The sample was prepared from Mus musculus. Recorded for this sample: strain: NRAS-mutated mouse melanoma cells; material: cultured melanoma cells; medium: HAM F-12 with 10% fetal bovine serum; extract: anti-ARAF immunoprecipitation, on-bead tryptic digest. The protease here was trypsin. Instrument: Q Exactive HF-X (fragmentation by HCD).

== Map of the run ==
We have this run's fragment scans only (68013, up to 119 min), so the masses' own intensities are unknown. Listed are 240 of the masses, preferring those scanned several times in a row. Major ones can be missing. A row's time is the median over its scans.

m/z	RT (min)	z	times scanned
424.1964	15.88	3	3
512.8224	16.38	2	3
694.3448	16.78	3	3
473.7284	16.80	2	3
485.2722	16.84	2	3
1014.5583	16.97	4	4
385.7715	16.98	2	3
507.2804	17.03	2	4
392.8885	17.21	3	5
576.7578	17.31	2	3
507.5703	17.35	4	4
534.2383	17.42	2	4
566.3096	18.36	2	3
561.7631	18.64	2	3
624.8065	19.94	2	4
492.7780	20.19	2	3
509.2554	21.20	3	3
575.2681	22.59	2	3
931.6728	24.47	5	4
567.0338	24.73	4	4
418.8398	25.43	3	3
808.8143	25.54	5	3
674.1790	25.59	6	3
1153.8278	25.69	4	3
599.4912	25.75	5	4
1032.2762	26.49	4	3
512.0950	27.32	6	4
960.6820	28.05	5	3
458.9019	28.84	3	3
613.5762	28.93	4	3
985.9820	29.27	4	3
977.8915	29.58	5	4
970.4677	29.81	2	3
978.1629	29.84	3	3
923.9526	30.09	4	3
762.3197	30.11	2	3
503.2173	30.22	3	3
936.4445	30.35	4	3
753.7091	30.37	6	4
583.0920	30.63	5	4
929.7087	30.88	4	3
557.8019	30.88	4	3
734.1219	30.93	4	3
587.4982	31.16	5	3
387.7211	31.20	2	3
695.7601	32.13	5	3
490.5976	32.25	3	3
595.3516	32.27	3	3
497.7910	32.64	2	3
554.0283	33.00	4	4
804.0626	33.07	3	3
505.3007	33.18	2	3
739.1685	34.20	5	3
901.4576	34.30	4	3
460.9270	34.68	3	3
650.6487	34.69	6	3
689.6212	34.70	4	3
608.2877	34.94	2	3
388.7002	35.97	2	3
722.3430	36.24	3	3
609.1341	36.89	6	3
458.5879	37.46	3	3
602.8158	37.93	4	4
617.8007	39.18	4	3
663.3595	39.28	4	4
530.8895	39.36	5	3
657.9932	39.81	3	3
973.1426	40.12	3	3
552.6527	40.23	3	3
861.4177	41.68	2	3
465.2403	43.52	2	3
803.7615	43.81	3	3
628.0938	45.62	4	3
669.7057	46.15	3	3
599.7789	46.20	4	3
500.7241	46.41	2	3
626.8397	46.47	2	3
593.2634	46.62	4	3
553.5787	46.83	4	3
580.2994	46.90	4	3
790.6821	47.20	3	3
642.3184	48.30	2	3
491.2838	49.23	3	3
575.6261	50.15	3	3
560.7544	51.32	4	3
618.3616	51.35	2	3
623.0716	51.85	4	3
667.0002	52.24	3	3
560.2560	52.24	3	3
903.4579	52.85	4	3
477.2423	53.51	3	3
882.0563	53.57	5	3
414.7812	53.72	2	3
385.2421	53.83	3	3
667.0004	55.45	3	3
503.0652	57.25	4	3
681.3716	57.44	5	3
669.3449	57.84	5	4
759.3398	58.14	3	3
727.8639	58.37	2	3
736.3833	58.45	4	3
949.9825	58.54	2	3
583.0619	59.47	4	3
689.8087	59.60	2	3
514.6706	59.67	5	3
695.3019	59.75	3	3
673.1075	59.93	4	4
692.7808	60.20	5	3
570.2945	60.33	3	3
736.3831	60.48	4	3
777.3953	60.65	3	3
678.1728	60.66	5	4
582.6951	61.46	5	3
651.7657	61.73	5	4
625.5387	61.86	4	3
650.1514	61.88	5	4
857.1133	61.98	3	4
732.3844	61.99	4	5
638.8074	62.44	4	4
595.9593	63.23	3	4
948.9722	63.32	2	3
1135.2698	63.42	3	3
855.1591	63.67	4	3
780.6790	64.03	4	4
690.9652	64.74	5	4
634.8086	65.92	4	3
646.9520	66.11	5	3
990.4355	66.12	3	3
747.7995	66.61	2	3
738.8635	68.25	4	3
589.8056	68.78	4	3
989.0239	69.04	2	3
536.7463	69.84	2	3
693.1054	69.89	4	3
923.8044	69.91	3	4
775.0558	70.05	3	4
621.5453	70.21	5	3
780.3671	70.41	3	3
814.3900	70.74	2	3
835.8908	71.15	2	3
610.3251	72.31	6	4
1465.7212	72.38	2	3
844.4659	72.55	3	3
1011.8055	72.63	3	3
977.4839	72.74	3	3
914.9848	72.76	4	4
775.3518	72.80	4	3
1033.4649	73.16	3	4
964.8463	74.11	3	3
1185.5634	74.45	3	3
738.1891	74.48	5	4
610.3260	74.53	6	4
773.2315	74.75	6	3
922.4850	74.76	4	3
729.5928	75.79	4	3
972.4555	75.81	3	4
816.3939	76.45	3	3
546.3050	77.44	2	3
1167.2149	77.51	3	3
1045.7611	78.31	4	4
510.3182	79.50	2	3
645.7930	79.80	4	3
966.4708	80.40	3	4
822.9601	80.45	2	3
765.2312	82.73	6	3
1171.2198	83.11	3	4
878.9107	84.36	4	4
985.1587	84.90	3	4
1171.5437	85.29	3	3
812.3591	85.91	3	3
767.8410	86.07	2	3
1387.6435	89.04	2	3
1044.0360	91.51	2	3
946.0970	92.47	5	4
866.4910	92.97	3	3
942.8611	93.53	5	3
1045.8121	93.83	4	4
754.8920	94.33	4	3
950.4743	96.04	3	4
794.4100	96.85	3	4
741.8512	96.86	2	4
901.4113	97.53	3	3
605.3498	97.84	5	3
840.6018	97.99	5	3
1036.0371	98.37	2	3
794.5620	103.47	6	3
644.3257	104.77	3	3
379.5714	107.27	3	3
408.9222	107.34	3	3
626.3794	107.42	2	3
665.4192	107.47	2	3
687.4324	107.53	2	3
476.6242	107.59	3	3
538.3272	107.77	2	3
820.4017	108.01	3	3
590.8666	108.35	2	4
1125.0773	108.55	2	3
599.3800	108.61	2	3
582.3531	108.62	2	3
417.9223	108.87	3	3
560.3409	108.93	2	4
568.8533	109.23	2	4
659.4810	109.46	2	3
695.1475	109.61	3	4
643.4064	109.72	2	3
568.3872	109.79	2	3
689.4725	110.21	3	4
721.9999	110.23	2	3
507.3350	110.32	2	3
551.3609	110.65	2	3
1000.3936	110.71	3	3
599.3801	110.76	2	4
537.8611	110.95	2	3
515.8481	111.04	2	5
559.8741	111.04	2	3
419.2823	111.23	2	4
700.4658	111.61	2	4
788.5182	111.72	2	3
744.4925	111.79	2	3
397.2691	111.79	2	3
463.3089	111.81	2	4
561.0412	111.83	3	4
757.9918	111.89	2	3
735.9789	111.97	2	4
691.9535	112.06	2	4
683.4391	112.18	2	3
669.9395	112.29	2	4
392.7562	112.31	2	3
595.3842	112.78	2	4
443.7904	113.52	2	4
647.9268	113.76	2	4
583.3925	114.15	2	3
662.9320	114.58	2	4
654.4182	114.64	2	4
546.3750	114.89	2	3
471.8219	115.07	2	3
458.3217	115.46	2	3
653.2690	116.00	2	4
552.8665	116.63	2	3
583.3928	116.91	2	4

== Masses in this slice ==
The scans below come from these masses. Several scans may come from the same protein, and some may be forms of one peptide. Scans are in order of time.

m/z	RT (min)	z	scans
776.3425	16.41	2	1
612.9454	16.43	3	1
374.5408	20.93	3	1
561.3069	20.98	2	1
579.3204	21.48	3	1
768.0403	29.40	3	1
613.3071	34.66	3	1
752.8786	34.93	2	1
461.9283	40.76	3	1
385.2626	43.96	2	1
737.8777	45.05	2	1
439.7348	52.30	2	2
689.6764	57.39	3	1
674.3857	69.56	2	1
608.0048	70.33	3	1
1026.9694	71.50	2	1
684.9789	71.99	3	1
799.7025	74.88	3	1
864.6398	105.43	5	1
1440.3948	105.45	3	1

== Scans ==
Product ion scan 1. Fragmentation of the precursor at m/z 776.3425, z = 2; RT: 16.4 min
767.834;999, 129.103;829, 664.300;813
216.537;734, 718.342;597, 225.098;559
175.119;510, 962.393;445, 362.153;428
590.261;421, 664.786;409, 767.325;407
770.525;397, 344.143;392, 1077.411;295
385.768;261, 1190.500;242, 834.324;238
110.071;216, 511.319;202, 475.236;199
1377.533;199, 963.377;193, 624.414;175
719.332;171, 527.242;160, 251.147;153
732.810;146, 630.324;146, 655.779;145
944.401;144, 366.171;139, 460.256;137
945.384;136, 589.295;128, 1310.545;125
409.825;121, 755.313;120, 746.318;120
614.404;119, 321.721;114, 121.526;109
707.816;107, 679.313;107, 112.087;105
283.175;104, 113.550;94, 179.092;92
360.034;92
Peak assignments: 110.07: imm. H | 112.09: imm. R-NH3 | 175.12: y1 | 225.10: b2 | 251.15: int HL | 344.14: b3-H2O | 362.15: b3 | 366.17: int HLD | 460.26: y3 | 475.24: b4 | 589.30: y4 | 590.26: b5 | 655.78: y10-NH3 2+ | 664.30: y10 2+ | 718.34: y5 | 732.81: y11 2+ | 767.33: precursor-H2O 2+ | 767.83: precursor-NH3 2+ | 834.32: b7 | 944.40: y7-H2O | 945.38: b8-H2O | 962.39: y7 | 963.38: b8 | 1190.50: y9 | 1310.55: y10-NH3 | 1377.53: b11
Leading candidate: SHHLDEDEERER (prob. 99%)
Source protein: BTB/POZ domain-containing adapter for CUL3-mediated RhoA degradation protein 3 (Kctd10, Q922M3)

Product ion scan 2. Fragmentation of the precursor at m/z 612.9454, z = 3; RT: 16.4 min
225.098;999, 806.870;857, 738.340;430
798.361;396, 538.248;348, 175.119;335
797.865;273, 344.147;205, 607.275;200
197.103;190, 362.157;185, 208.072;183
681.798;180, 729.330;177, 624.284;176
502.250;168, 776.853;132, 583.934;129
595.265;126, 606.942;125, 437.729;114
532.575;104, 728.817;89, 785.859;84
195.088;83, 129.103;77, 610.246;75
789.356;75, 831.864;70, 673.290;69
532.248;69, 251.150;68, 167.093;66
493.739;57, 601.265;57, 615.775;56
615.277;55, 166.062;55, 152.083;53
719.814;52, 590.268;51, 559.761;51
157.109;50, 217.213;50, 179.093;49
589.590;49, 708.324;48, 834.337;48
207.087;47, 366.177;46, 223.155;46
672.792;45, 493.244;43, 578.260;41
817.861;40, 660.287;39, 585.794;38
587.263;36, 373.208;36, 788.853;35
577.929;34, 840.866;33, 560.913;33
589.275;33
Compared with scan 1, the neutral mass is about 285.14 Da heavier. Recurring here: that scan's b2, b3, b5, b7 and y1. Shifted by that mass, divided by the ion's charge: scan 1's y10 2+ to 806.87 (y12 2+ here).
Peak assignments: 157.11: y1-H2O | 175.12: y1 | 197.10: a2 | 207.09: b2-H2O | 223.16: int HL-CO | 225.10: b2 | 251.15: int HL | 344.15: b3-H2O | 362.16: b3 | 366.18: int HLD | 373.21: y5 2+ | 437.73: y6 2+ | 493.24: y7-H2O 2+ | 493.74: y7-NH3 2+ | 502.25: y7 2+ | 538.25: y12 3+ | 559.76: y8 2+ | 583.93: y13 3+ | 590.27: b5 | 606.94: precursor-H2O 3+ | 607.28: precursor-NH3 3+ | 615.28: y9-H2O 2+ | 615.78: y9-NH3 2+ | 624.28: y9 2+ | 672.79: y10-H2O 2+ | 673.29: y10-NH3 2+ | 681.80: y10 2+ | 729.33: y11-H2O 2+ | 738.34: y11 2+ | 797.87: y12-H2O 2+ | 798.36: y12-NH3 2+ | 806.87: y12 2+ | 831.86: b13 2+ | 834.34: b7
Leading candidate: SHHLDEDEERERER (prob. 99%)
Source protein: BTB/POZ domain-containing adapter for CUL3-mediated RhoA degradation protein 3 (Kctd10, Q922M3)

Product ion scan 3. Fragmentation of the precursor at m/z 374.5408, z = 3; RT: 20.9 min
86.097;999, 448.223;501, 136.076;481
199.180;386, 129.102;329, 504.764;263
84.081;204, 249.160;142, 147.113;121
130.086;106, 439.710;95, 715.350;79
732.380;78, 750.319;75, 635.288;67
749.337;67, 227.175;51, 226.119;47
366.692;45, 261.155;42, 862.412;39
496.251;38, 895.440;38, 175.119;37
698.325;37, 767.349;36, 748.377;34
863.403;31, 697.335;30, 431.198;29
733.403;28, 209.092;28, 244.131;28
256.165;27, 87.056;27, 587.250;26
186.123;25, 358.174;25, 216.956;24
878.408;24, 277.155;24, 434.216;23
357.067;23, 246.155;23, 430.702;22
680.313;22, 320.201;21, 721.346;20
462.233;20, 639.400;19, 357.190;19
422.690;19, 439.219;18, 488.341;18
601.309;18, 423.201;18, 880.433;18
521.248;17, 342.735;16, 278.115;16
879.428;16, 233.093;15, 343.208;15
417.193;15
Peak assignments: 84.08: imm. K-NH3 | 86.10: imm. L/I | 87.06: imm. N | 129.10: y1-H2O | 130.09: y1-NH3 | 136.08: imm. Y | 147.11: y1 | 199.18: a2 | 227.18: b2 | 244.13: y2-NH3 | 249.16: int LY-CO | 261.16: y2 | 277.16: int LY | 278.12: int YN | 357.19: y3-H2O | 358.17: y3-NH3 | 366.69: y6 2+ | 434.22: int YNR | 439.22: y7-H2O 2+ | 439.71: y7-NH3 2+ | 448.22: y7 2+ | 462.23: y4 | 496.25: y8-NH3 2+ | 504.76: y8 2+ | 521.25: int YNRS | 601.31: y5-NH3 | 715.35: y6-NH3 | 732.38: y6 | 878.41: y7-NH3 | 895.44: y7
Leading candidate: LLYNRSNNK (prob. 99%)
Source protein: BTB/POZ domain-containing adapter for CUL3-mediated RhoA degradation protein 3 (Kctd10, Q922M3) (or a close relative)

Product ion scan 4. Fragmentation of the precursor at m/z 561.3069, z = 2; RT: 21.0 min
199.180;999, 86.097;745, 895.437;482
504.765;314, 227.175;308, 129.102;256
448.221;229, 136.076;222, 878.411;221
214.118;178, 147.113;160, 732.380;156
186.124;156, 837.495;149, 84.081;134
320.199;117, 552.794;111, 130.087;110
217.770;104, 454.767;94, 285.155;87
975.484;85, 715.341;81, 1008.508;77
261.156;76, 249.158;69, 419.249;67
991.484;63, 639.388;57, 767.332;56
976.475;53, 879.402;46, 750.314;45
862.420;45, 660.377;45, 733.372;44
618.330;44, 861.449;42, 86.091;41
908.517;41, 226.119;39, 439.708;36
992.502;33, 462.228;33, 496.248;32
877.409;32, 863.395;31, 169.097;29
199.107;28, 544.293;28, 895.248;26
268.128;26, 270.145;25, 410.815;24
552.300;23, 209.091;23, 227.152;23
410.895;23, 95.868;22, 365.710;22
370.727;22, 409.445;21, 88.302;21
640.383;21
The same neutral mass as scan 3, in a different charge state and at about the same time. Recurring here: scan 3's b2, y1, y2, y4, y6, y7, y7 2+ and y8 2+.
Peak assignments: 84.08: imm. K-NH3 | 86.10: imm. L/I | 129.10: y1-H2O | 130.09: y1-NH3 | 136.08: imm. Y | 147.11: y1 | 199.18: a2 | 227.18: b2 | 261.16: y2 | 439.71: y7-NH3 2+ | 448.22: y7 2+ | 462.23: y4 | 496.25: y8-NH3 2+ | 504.77: y8 2+ | 552.30: precursor-H2O 2+ | 552.79: precursor-NH3 2+ | 618.33: y5 | 660.38: b5 | 715.34: y6-NH3 | 732.38: y6 | 861.45: b7 | 878.41: y7-NH3 | 895.44: y7 | 975.48: b8 | 991.48: y8-NH3 | 1008.51: y8
Leading candidate: LLYNRSNNK (prob. 99%)
Source protein: BTB/POZ domain-containing adapter for CUL3-mediated RhoA degradation protein 3 (Kctd10, Q922M3) (or a close relative)

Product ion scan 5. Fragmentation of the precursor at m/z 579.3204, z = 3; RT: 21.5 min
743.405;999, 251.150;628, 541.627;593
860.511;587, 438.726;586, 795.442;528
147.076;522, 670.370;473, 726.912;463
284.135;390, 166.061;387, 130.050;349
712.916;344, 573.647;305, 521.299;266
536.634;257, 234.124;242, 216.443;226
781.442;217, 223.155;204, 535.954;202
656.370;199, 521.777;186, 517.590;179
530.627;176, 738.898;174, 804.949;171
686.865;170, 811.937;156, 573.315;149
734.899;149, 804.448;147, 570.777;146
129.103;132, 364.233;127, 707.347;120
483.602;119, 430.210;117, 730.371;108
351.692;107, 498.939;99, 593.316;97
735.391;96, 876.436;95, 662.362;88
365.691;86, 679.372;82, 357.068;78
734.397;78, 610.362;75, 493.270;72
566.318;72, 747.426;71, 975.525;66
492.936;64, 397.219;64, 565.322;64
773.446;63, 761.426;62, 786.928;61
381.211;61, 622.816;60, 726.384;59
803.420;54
Peak assignments: 130.05: y1-NH3 | 147.08: y1 | 223.16: a2 | 251.15: b2 | 284.14: y2 | 364.23: b3 | 381.21: y6 2+ | 397.22: y3 | 430.21: y7-NH3 2+ | 438.73: y7 2+ | 541.63: y13 3+ | 566.32: b9 2+ | 573.32: precursor-H2O 3+ | 573.65: precursor-NH3 3+ | 622.82: y10 2+ | 670.37: b11 2+ | 686.87: y11 2+ | 726.91: b12 2+ | 734.40: y12-H2O 2+ | 734.90: y12-NH3 2+ | 743.41: y12 2+ | 786.93: b13-NH3 2+ | 795.44: b13 2+ | 803.42: y13-NH3 2+ | 811.94: y13 2+ | 860.51: b7 | 876.44: y7
Leading candidate: IHIKRPDDRAHLHQ (prob. 99%)
Source protein: BTB/POZ domain-containing adapter for CUL3-mediated RhoA degradation protein 3 (Kctd10, Q922M3)

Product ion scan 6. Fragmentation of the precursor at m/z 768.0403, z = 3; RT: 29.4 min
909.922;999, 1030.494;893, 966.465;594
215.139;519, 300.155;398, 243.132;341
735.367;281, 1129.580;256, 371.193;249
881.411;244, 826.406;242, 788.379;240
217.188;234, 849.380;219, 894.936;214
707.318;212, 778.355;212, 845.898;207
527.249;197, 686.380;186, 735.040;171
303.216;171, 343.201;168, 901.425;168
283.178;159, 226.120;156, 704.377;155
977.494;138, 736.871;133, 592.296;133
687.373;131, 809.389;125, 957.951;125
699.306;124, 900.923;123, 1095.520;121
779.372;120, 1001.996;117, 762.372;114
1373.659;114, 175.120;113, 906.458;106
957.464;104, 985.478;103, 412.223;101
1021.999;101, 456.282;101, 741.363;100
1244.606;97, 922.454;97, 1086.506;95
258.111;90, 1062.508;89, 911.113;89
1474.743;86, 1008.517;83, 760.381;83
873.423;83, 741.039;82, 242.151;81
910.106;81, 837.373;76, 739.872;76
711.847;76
Peak assignments: 215.14: a2 | 242.15: int GAL | 243.13: b2 | 258.11: int EGA | 283.18: int KGP | 300.16: b3 | 343.20: a4 | 371.19: b4 | 412.22: int EKGP | 686.38: y6 | 762.37: precursor-NH3 3+ | 779.37: y14-H2O 2+ | 788.38: y14 2+ | 837.37: b17 2+ | 845.90: y15 2+ | 881.41: y16 2+ | 900.92: y17-H2O 2+ | 901.43: y17-NH3 2+ | 909.92: y17 2+ | 957.46: y18-H2O 2+ | 957.95: y18-NH3 2+ | 966.47: y18 2+ | 1002.00: y19 2+ | 1022.00: y20-NH3 2+ | 1030.49: y20 2+ | 1086.51: y21-NH3 2+ | 1129.58: y10 | 1244.61: y11 | 1373.66: y12
Leading candidate: LEGALGADTTEDGEEKGPEKQK (prob. 99%)
Source protein: Myoferlin (Myof, Q69ZN7)

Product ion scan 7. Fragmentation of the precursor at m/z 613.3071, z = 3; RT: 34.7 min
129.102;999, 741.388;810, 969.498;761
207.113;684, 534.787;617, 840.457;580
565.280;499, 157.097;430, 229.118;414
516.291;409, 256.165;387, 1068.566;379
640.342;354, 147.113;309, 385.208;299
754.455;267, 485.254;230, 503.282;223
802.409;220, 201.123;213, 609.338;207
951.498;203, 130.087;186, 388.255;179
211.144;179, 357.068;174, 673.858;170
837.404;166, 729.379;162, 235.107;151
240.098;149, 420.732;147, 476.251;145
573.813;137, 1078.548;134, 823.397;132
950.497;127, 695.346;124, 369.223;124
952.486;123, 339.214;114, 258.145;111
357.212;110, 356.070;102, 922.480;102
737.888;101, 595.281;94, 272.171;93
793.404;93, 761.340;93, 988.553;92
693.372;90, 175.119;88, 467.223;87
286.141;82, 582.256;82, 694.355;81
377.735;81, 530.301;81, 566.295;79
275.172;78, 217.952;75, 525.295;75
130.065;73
Peak assignments: 175.12: y1 | 207.11: a2 | 235.11: b2 | 272.17: y2 | 369.22: y6-NH3 2+ | 377.74: y6 2+ | 530.30: y9 2+ | 573.81: y10 2+ | 609.34: y11 2+ | 673.86: y12 2+ | 729.38: y13-NH3 2+ | 737.89: y13 2+ | 754.46: y6 | 793.40: y14-H2O 2+ | 802.41: y14 2+ | 823.40: b15-H2O 2+ | 988.55: y8
Leading candidate: SFEQEASASFPEKKPR (prob. 99%)
Source protein: Polycomb group protein ASXL1 (Asxl1, P59598)
Looks chimeric with: GVVEVTHDLQK [z=2] - 147.11: y1 | 157.10: b2 | 256.17: b3 | 275.17: y2 | 385.21: b4 | 388.26: y3 | 503.28: y4 | 640.34: y5 | 741.39: y6 | 837.40: b8 | 840.46: y7 | 950.50: b9 | 969.50: y8 | 1068.57: y9 | 1078.55: b10

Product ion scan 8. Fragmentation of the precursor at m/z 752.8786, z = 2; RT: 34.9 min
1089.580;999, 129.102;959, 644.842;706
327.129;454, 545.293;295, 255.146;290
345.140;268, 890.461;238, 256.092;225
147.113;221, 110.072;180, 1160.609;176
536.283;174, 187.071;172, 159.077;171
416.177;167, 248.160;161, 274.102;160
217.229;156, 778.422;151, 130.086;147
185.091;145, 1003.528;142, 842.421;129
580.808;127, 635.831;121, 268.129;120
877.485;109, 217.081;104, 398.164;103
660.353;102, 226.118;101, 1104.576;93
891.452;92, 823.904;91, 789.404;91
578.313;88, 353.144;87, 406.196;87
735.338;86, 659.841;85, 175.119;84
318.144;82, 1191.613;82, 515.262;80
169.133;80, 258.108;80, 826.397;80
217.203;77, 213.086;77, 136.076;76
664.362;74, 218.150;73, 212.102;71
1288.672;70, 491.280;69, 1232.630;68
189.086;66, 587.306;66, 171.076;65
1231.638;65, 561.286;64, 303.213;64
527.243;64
Peak assignments: 129.10: y1-H2O | 130.09: y1-NH3 | 147.11: y1 | 159.08: a2 | 185.09: int PD-CO | 187.07: b2 | 189.09: int DT-CO | 213.09: int PD | 217.08: int DT | 248.16: y2 | 256.09: b3-H2O | 274.10: b3 | 327.13: b4-H2O | 345.14: b4 | 398.16: b5-H2O | 416.18: b5 | 491.28: y4 | 536.28: y10-H2O 2+ | 545.29: y10 2+ | 561.29: y5-NH3 | 578.31: y5 | 580.81: y11 2+ | 659.84: y13 2+ | 778.42: y7 | 877.49: y8 | 1089.58: y10 | 1160.61: y11 | 1231.64: y12
Leading candidate: DASAAPDVSLSKDTK (prob. 99%)
Source protein: Polycomb group protein ASXL1 (Asxl1, P59598)

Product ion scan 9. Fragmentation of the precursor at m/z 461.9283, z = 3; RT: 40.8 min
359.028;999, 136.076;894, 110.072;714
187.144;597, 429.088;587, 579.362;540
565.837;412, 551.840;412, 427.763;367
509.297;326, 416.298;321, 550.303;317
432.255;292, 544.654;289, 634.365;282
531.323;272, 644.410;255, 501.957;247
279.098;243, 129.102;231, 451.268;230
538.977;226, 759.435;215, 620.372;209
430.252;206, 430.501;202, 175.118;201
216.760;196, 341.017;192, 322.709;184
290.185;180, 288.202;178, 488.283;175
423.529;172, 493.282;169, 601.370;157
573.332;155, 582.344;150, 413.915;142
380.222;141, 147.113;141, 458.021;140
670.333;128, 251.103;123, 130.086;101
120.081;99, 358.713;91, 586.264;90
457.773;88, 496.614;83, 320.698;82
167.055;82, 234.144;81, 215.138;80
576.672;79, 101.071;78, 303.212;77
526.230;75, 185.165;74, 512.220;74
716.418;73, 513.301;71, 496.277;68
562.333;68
Peak assignments: 101.07: imm. Q | 175.12: y1 | 288.20: y2 | 488.28: y4 | 550.30: y9 2+ | 601.37: y5 | 670.33: b5
Leading candidate: RQQQELIAELR (prob. 90%)
Source protein: Formin-like protein 2 (Fmnl2, A2APV2)

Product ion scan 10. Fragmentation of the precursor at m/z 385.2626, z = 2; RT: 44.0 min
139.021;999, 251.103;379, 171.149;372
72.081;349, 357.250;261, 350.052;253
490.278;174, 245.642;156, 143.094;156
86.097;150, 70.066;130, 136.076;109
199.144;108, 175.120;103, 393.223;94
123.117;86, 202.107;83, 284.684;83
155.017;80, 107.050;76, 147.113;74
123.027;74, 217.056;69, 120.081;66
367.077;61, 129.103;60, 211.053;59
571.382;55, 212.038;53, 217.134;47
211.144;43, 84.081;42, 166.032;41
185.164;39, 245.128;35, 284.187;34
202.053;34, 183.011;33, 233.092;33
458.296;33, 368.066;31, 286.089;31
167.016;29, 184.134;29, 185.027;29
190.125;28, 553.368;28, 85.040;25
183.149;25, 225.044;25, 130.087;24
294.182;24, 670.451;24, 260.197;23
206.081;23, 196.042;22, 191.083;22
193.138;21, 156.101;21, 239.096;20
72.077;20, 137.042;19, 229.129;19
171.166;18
Peak assignments: 70.07: imm. P | 72.08: imm. V | 84.08: imm. K-NH3 | 86.10: imm. L/I | 129.10: y1-H2O | 130.09: y1-NH3 | 147.11: y1 | 171.15: a2 | 199.14: b2 | 260.20: y2 | 357.25: y3 | 458.30: y4 | 553.37: y5-H2O | 571.38: y5 | 670.45: y6
Leading candidate: VVLTPLK (prob. 99%)
Source protein: Polycomb group protein ASXL1 (Asxl1, P59598) (or a close relative)

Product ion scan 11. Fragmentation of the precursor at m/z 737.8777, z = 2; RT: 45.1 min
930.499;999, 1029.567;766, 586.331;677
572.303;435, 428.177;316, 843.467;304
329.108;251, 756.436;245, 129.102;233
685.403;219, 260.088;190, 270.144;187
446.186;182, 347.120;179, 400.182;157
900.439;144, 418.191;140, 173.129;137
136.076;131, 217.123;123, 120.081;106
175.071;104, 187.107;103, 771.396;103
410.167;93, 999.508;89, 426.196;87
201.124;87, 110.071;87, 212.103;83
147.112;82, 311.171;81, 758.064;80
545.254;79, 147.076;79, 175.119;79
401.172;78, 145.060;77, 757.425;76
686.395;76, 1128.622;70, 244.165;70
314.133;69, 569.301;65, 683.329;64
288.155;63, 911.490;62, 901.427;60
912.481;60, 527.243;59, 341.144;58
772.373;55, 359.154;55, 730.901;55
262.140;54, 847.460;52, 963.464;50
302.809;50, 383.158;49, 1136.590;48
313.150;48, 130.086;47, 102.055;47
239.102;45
Peak assignments: 145.06: b2 | 147.08: int SS-CO | 175.07: int SS | 175.12: y1 | 187.11: int SV | 260.09: b3 | 311.17: int PAAA | 329.11: b4-H2O | 347.12: b4 | 359.15: int GDSV | 418.19: a5 | 428.18: b5-H2O | 446.19: b5 | 527.24: b6-H2O | 545.25: b6 | 569.30: y6-NH3 | 586.33: y6 | 685.40: y7 | 756.44: y8 | 843.47: y9 | 912.48: y10-H2O | 930.50: y10 | 1029.57: y11
Leading candidate: SGDSVVSSAVPAAATR (prob. 99%)
Source protein: BTB/POZ domain-containing adapter for CUL3-mediated RhoA degradation protein 3 (Kctd10, Q922M3)

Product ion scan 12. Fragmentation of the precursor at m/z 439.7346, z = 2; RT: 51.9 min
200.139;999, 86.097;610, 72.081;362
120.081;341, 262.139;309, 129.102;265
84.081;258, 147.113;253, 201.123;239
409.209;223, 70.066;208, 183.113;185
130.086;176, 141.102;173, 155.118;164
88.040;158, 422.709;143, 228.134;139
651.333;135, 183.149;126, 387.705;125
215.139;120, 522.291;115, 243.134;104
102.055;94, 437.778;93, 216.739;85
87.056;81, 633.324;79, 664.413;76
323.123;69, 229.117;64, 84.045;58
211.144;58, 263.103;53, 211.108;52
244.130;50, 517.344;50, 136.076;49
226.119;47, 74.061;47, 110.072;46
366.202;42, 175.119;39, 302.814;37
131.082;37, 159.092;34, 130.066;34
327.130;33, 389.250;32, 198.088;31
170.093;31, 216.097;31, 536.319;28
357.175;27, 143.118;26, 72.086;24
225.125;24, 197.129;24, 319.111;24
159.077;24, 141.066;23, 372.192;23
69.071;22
Peak assignments: 84.05: imm. E-H2O | 84.08: imm. K-NH3 | 86.10: imm. L/I | 87.06: a1 | 88.04: imm. D | 102.06: imm. E | 120.08: imm. F | 129.10: y1-H2O | 130.09: y1-NH3 | 147.11: y1 | 200.14: a2 | 211.11: b2-NH3 | 215.14: int IE-CO | 225.13: int IE-H2O | 228.13: b2 | 243.13: int IE | 244.13: y2-H2O | 262.14: y2 | 263.10: int FD | 357.18: b3 | 409.21: y3 | 522.29: y4 | 633.32: y5-H2O | 651.33: y5
Leading candidate: NIELFDK (prob. 99%)
Source protein: BTB/POZ domain-containing adapter for CUL3-mediated RhoA degradation protein 3 (Kctd10, Q922M3) (or a close relative)

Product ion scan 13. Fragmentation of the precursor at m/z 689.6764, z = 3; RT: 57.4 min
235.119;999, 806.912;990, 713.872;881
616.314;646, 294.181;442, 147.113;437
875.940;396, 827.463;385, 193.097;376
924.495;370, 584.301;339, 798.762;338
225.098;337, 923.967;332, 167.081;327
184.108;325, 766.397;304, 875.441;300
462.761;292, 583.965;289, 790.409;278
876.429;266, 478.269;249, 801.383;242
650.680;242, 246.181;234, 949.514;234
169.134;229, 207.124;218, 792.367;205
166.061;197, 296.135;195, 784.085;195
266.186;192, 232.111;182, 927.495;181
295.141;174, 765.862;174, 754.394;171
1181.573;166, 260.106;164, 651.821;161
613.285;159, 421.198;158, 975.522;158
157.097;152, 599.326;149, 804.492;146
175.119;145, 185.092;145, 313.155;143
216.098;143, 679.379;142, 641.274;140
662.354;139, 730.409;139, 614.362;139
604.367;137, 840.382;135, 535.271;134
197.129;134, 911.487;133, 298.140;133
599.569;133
Peak assignments: 147.11: y1 | 193.10: a2 | 246.18: y2 | 298.14: int PEA | 421.20: int PHW | 583.97: y15 3+ | 584.30: y15 3+ 13C | 616.31: y16 3+ | 713.87: y13 2+ | 806.91: y14 2+ | 840.38: b14 2+ | 875.44: y15 2+ | 875.94: y15 2+ 13C | 923.97: y16 2+
Leading candidate: GYPHWPARIDEMPEAAVK (prob. 90%)
Source protein: Hepatoma-derived growth factor (Hdgf, P51859)

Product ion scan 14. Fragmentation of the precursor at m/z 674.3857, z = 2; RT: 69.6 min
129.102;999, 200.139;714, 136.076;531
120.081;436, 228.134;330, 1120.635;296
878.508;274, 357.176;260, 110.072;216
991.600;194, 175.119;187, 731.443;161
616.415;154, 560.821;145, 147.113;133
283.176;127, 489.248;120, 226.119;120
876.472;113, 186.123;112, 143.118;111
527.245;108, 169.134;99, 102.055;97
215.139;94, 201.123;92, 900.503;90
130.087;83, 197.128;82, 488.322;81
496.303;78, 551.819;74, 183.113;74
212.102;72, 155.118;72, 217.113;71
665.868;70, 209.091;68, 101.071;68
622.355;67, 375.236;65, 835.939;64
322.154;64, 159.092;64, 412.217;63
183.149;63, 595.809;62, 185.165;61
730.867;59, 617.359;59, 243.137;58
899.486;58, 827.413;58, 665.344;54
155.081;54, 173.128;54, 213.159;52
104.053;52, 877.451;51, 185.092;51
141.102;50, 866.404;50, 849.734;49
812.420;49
Compared with scan 12, this peptide measures about 469.30 Da heavier. Recurring here: scan 12's b2 and b3. Shifted by that mass: that scan's y1 to 616.42 (y5 here), y2 to 731.44 (y6 here), y3 to 878.51 (y7 here), y4 to 991.60 (y8 here), y5 to 1120.64 (y9 here).
Peak assignments: 102.06: imm. E | 120.08: imm. F | 173.13: int LS-CO | 175.12: y1 | 183.11: int LS-H2O | 200.14: a2 | 201.12: int LS | 228.13: b2 | 357.18: b3 | 375.24: y3 | 488.32: y4 | 496.30: y8 2+ | 551.82: y9-H2O 2+ | 560.82: y9 2+ | 616.42: y5 | 617.36: y10 2+ | 665.87: precursor-NH3 2+ | 731.44: y6 | 878.51: y7 | 991.60: y8 | 1120.64: y9
Leading candidate: NIELFDKLSLR (prob. 99%)
Source protein: BTB/POZ domain-containing adapter for CUL3-mediated RhoA degradation protein 3 (Kctd10, Q922M3) (or a close relative)

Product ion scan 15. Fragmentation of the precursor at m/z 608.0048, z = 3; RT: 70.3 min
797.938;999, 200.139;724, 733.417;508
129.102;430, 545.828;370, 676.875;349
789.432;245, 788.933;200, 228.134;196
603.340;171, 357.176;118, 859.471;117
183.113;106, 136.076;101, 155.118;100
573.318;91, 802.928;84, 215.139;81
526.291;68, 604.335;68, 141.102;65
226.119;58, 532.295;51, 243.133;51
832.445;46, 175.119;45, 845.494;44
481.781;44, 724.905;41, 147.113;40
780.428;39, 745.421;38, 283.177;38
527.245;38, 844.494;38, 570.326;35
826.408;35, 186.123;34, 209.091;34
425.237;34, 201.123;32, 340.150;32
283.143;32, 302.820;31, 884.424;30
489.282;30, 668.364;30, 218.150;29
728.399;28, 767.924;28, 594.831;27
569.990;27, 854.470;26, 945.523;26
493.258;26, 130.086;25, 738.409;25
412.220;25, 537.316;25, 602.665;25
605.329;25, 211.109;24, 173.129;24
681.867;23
Against scan 14, this peptide measures about 474.24 Da heavier. Shared peaks include that scan's b2, b3 and y1. Shifted by that mass, divided by the ion's charge: that scan's y8 2+ to 733.42 (y12 2+ here), y9 2+ to 797.94 (y13 2+ here).
Peak assignments: 173.13: int LS-CO | 175.12: y1 | 183.11: int LS-H2O | 200.14: a2 | 201.12: int LS | 211.11: b2-NH3 | 215.14: int IE-CO | 228.13: b2 | 243.13: int IE | 340.15: b3-NH3 | 357.18: b3 | 425.24: y7 2+ | 481.78: y8 2+ | 489.28: y12 3+ | 532.30: y13 3+ | 537.32: y9-NH3 2+ | 545.83: y9 2+ | 569.99: y14 3+ | 570.33: y14 3+ 13C | 594.83: y10-NH3 2+ | 603.34: y10 2+ | 668.36: y11-NH3 2+ | 676.88: y11 2+ | 724.91: y12-NH3 2+ | 733.42: y12 2+ | 788.93: y13-H2O 2+ | 789.43: y13-NH3 2+ | 797.94: y13 2+ | 832.45: y7-NH3 | 945.52: y8-NH3
Leading candidate: NIELFDKLSLRFNGR (prob. 99%)
Source protein: BTB/POZ domain-containing adapter for CUL3-mediated RhoA degradation protein 3 (Kctd10, Q922M3) (or a close relative)

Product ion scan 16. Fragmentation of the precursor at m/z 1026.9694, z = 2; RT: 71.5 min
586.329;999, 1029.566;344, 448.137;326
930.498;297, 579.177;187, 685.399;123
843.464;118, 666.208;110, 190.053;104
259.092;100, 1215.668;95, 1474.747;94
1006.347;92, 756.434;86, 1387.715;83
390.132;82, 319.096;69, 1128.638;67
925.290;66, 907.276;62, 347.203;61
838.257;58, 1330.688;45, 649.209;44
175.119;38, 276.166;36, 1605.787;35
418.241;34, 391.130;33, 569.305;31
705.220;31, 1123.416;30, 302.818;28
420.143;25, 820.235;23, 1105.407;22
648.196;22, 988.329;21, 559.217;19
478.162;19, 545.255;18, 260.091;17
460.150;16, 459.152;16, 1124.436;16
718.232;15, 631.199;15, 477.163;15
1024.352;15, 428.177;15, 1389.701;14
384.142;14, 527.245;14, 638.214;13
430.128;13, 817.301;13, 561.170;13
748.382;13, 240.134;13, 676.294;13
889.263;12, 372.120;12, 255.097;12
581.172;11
Relative to scan 11, the neutral mass is about 578.18 Da heavier. Shared peaks include that scan's y1, y6, y7, y8, y9, y10 and y11. Moved by the same mass: scan 11's b3 to 838.26 (b7 here), b4 to 925.29 (b8 here), b5 to 1024.35 (b9 here), b6 to 1123.42 (b10 here).
Peak assignments: 175.12: y1 | 190.05: b1 | 240.13: int PAA | 255.10: b2-CH4SO | 259.09: int EE | 276.17: y2 | 319.10: b2 | 347.20: y3 | 372.12: int EEM-H2O | 384.14: b3-CH4SO | 390.13: int EEM | 391.13: int MSGD | 418.24: y4 | 420.14: a3 | 430.13: b3-H2O | 448.14: b3 | 477.16: int EEMS | 561.17: b4-H2O | 569.31: y6-NH3 | 579.18: b4 | 586.33: y6 | 638.21: a5 | 648.20: b5-H2O | 666.21: b5 | 685.40: y7 | 705.22: b6-H2O | 756.43: y8 | 838.26: b7 | 843.46: y9 | 907.28: b8-H2O | 925.29: b8 | 930.50: y10 | 1006.35: b9-H2O | 1024.35: b9 | 1029.57: y11 | 1105.41: b10-H2O | 1123.42: b10 | 1128.64: y12 | 1215.67: y13 | 1330.69: y14 | 1387.72: y15 | 1474.75: y16 | 1605.79: y17
Leading candidate: (+42.01)-M(+15.99)EEMSGDSVVSSAVPAAATR (prob. 99%)
Source protein: BTB/POZ domain-containing adapter for CUL3-mediated RhoA degradation protein 3 (Kctd10, Q922M3)

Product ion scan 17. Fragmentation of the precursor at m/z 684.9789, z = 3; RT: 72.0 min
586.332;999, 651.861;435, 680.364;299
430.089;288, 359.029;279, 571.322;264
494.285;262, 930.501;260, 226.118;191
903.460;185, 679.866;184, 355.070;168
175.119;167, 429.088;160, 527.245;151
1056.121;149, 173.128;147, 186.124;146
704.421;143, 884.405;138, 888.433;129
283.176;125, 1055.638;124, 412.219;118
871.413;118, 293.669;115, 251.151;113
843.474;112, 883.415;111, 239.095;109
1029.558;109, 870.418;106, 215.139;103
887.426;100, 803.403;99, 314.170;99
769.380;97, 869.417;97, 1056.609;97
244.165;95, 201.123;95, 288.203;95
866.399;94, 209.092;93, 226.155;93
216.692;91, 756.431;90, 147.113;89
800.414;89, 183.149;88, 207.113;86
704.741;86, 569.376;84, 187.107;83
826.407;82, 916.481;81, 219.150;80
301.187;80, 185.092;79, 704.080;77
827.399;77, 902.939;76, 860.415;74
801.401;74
Peak assignments: 175.12: y1 | 293.67: y6 2+ | 412.22: int PAAAT | 586.33: y6 | 756.43: y8 | 843.47: y9 | 930.50: y10
Leading candidate: (+42.01)-MEEM(+15.99)SGDSVVSSAVPAAATR (prob. 45%); or (+42.01)-M(+15.99)EEMSGDSVVSSAVPAAATR (prob. 45%)
Same sequence; the site is what is uncertain.
Source protein: BTB/POZ domain-containing adapter for CUL3-mediated RhoA degradation protein 3 (Kctd10, Q922M3)

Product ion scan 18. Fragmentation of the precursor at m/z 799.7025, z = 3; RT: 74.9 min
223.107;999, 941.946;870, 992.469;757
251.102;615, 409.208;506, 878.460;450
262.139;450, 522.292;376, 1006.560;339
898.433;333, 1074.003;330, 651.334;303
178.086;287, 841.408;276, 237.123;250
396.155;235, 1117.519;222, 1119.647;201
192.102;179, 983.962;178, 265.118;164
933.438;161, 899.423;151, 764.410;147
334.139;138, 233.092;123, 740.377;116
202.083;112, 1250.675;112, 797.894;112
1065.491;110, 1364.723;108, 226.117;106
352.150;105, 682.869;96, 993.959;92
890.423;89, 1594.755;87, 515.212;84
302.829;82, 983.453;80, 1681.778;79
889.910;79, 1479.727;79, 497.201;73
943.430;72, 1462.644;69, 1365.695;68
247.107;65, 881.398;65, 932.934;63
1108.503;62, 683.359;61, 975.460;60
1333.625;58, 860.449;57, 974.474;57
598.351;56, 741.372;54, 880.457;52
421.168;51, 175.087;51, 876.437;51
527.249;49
Relative to scan 12, this peptide measures about 1518.63 Da heavier. Recurring here: scan 12's y2, y3, y4 and y5.
Peak assignments: 202.08: int SN | 223.11: a2 | 233.09: b2-H2O | 237.12: int YT-CO | 247.11: int YT-H2O | 251.10: b2 | 262.14: y2 | 265.12: int YT | 334.14: int SYT-H2O | 352.15: int SYT | 396.16: b3-H2O | 409.21: y3 | 497.20: b4-H2O | 515.21: b4 | 522.29: y4 | 651.33: y5 | 682.87: y11 2+ | 740.38: y12 2+ | 764.41: y6 | 797.89: y13 2+ | 841.41: y14 2+ | 860.45: y7-H2O | 878.46: y7 | 889.91: y15-NH3 2+ | 898.43: y15 2+ | 932.93: y16-H2O 2+ | 933.44: y16-NH3 2+ | 941.95: y16 2+ | 983.45: y17-H2O 2+ | 983.96: y17-NH3 2+ | 992.47: y17 2+ | 1006.56: y8 | 1065.49: y18-NH3 2+ | 1074.00: y18 2+ | 1108.50: y19-H2O 2+ | 1117.52: y19 2+ | 1119.65: y9 | 1250.68: y10 | 1364.72: y11 | 1594.76: y13
Leading candidate: YSYTSNSDDNMLKNIELFDK (prob. 99%)
Source protein: BTB/POZ domain-containing adapter for CUL3-mediated RhoA degradation protein 3 (Kctd10, Q922M3)

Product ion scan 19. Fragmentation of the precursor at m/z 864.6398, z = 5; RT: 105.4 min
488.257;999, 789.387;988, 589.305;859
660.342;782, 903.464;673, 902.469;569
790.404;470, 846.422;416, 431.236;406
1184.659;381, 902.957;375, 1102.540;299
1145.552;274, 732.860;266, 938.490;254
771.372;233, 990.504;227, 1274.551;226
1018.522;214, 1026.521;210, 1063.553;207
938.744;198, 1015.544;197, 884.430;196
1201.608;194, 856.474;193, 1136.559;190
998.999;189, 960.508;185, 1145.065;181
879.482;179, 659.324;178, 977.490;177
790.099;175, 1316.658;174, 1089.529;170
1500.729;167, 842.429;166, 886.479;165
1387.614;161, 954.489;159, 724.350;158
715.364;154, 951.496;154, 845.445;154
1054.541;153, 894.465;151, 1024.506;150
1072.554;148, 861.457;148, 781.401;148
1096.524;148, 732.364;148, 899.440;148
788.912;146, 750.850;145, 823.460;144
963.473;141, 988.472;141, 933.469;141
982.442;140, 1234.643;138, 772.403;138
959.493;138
Peak assignments: 431.24: y5 | 488.26: y6 | 589.31: y7 | 660.34: y8 | 724.35: b12-NH3 2+ | 732.86: b12 2+ | 771.37: y9-H2O | 789.39: y9 | 846.42: b14 2+ | 899.44: y19 2+ | 902.47: y10 | 902.96: b15 2+ | 903.46: b15 2+ 13C | 959.49: b16 2+ | 963.47: y20 2+ | 999.00: y21 2+ | 1015.54: y11 | 1145.07: y23 2+ | 1201.61: y24 2+
Leading candidate: VEFPEARIYEETLNILLYEAQDGRGPDNALLEATGGAAGR (prob. 90%)
Source protein: BTB/POZ domain-containing adapter for CUL3-mediated RhoA degradation protein 3 (Kctd10, Q922M3)

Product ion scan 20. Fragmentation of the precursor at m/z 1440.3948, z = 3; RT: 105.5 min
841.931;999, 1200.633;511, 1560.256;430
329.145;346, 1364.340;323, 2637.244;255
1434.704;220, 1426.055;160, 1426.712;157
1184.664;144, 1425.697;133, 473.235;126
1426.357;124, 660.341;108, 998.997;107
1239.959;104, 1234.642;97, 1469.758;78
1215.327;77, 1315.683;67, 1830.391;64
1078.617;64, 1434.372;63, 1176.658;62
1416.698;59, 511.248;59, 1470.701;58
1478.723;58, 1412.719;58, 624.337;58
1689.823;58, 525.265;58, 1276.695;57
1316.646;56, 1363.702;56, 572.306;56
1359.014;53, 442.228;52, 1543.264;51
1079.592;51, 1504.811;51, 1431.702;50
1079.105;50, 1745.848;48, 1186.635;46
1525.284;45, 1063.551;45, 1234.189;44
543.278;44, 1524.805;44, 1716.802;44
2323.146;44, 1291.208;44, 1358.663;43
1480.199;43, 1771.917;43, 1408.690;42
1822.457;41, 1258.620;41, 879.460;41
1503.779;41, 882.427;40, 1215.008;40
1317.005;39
Peak assignments: 329.15: int EAQ | 473.24: b4 | 511.25: int PDNAL | 660.34: y8 | 841.93: y18 2+ | 999.00: y21 2+ | 1200.63: y13 | 1315.68: y14 | 1364.34: y38 3+ | 1412.72: y15 | 1416.70: b24-H2O 2+ | 1425.70: b24 2+ | 1434.37: precursor-H2O 3+ | 1434.70: precursor-NH3 3+ | 1469.76: y16 | 1478.72: y29 2+ | 1543.26: y30 2+ | 1560.26: b27 2+ | 1745.85: y33 2+ | 1830.39: b32 2+ | 2323.15: b19 | 2637.24: b22
Leading candidate: VEFPEARIYEETLNILLYEAQDGRGPDNALLEATGGAAGR (prob. 90%)
Source protein: BTB/POZ domain-containing adapter for CUL3-mediated RhoA degradation protein 3 (Kctd10, Q922M3)

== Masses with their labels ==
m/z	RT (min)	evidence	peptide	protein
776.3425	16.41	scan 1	SHHLDEDEERER	Kctd10
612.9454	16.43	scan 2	SHHLDEDEERERER	Kctd10
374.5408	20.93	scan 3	LLYNRSNNK	Kctd10 (or a close relative)
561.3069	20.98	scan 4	LLYNRSNNK	Kctd10 (or a close relative)
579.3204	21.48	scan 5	IHIKRPDDRAHLHQ	Kctd10
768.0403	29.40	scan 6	LEGALGADTTEDGEEKGPEKQK	Myof
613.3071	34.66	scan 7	SFEQEASASFPEKKPR	Asxl1
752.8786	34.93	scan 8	DASAAPDVSLSKDTK	Asxl1
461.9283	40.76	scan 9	RQQQELIAELR	Fmnl2
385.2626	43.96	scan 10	VVLTPLK	Asxl1 (or a close relative)
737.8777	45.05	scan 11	SGDSVVSSAVPAAATR	Kctd10
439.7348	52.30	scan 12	NIELFDK	Kctd10 (or a close relative)
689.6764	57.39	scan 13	GYPHWPARIDEMPEAAVK	Hdgf
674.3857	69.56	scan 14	NIELFDKLSLR	Kctd10 (or a close relative)
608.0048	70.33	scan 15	NIELFDKLSLRFNGR	Kctd10 (or a close relative)
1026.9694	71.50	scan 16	(+42.01)-M(+15.99)EEMSGDSVVSSAVPAAATR	Kctd10
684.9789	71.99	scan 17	(+42.01)-MEEM(+15.99)SGDSVVSSAVPAAATR (site uncertain)	Kctd10
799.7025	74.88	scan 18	YSYTSNSDDNMLKNIELFDK	Kctd10
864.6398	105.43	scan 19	VEFPEARIYEETLNILLYEAQDGRGPDNALLEATGGAAGR	Kctd10
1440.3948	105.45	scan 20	VEFPEARIYEETLNILLYEAQDGRGPDNALLEATGGAAGR	Kctd10

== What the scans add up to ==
- Scans 1, 2, 3, 4, 5, 11, 12, 14, 15, 16, 17, 18, 19 and 20: 11 peptides of BTB/POZ domain-containing adapter for CUL3-mediated RhoA degradation protein 3 (Kctd10, Q922M3). These scans cover residues 1-20, 163-199, 242-295 and 302-315 of its 315 residues. 4 of the peptides could also come from a close relative.
- Scans 7, 8 and 10: 3 peptides of Polycomb group protein ASXL1 (Asxl1, P59598). These scans cover residues 172-178, 438-452 and 523-538 of its 1514 residues. 1 of the peptides could also come from a close relative.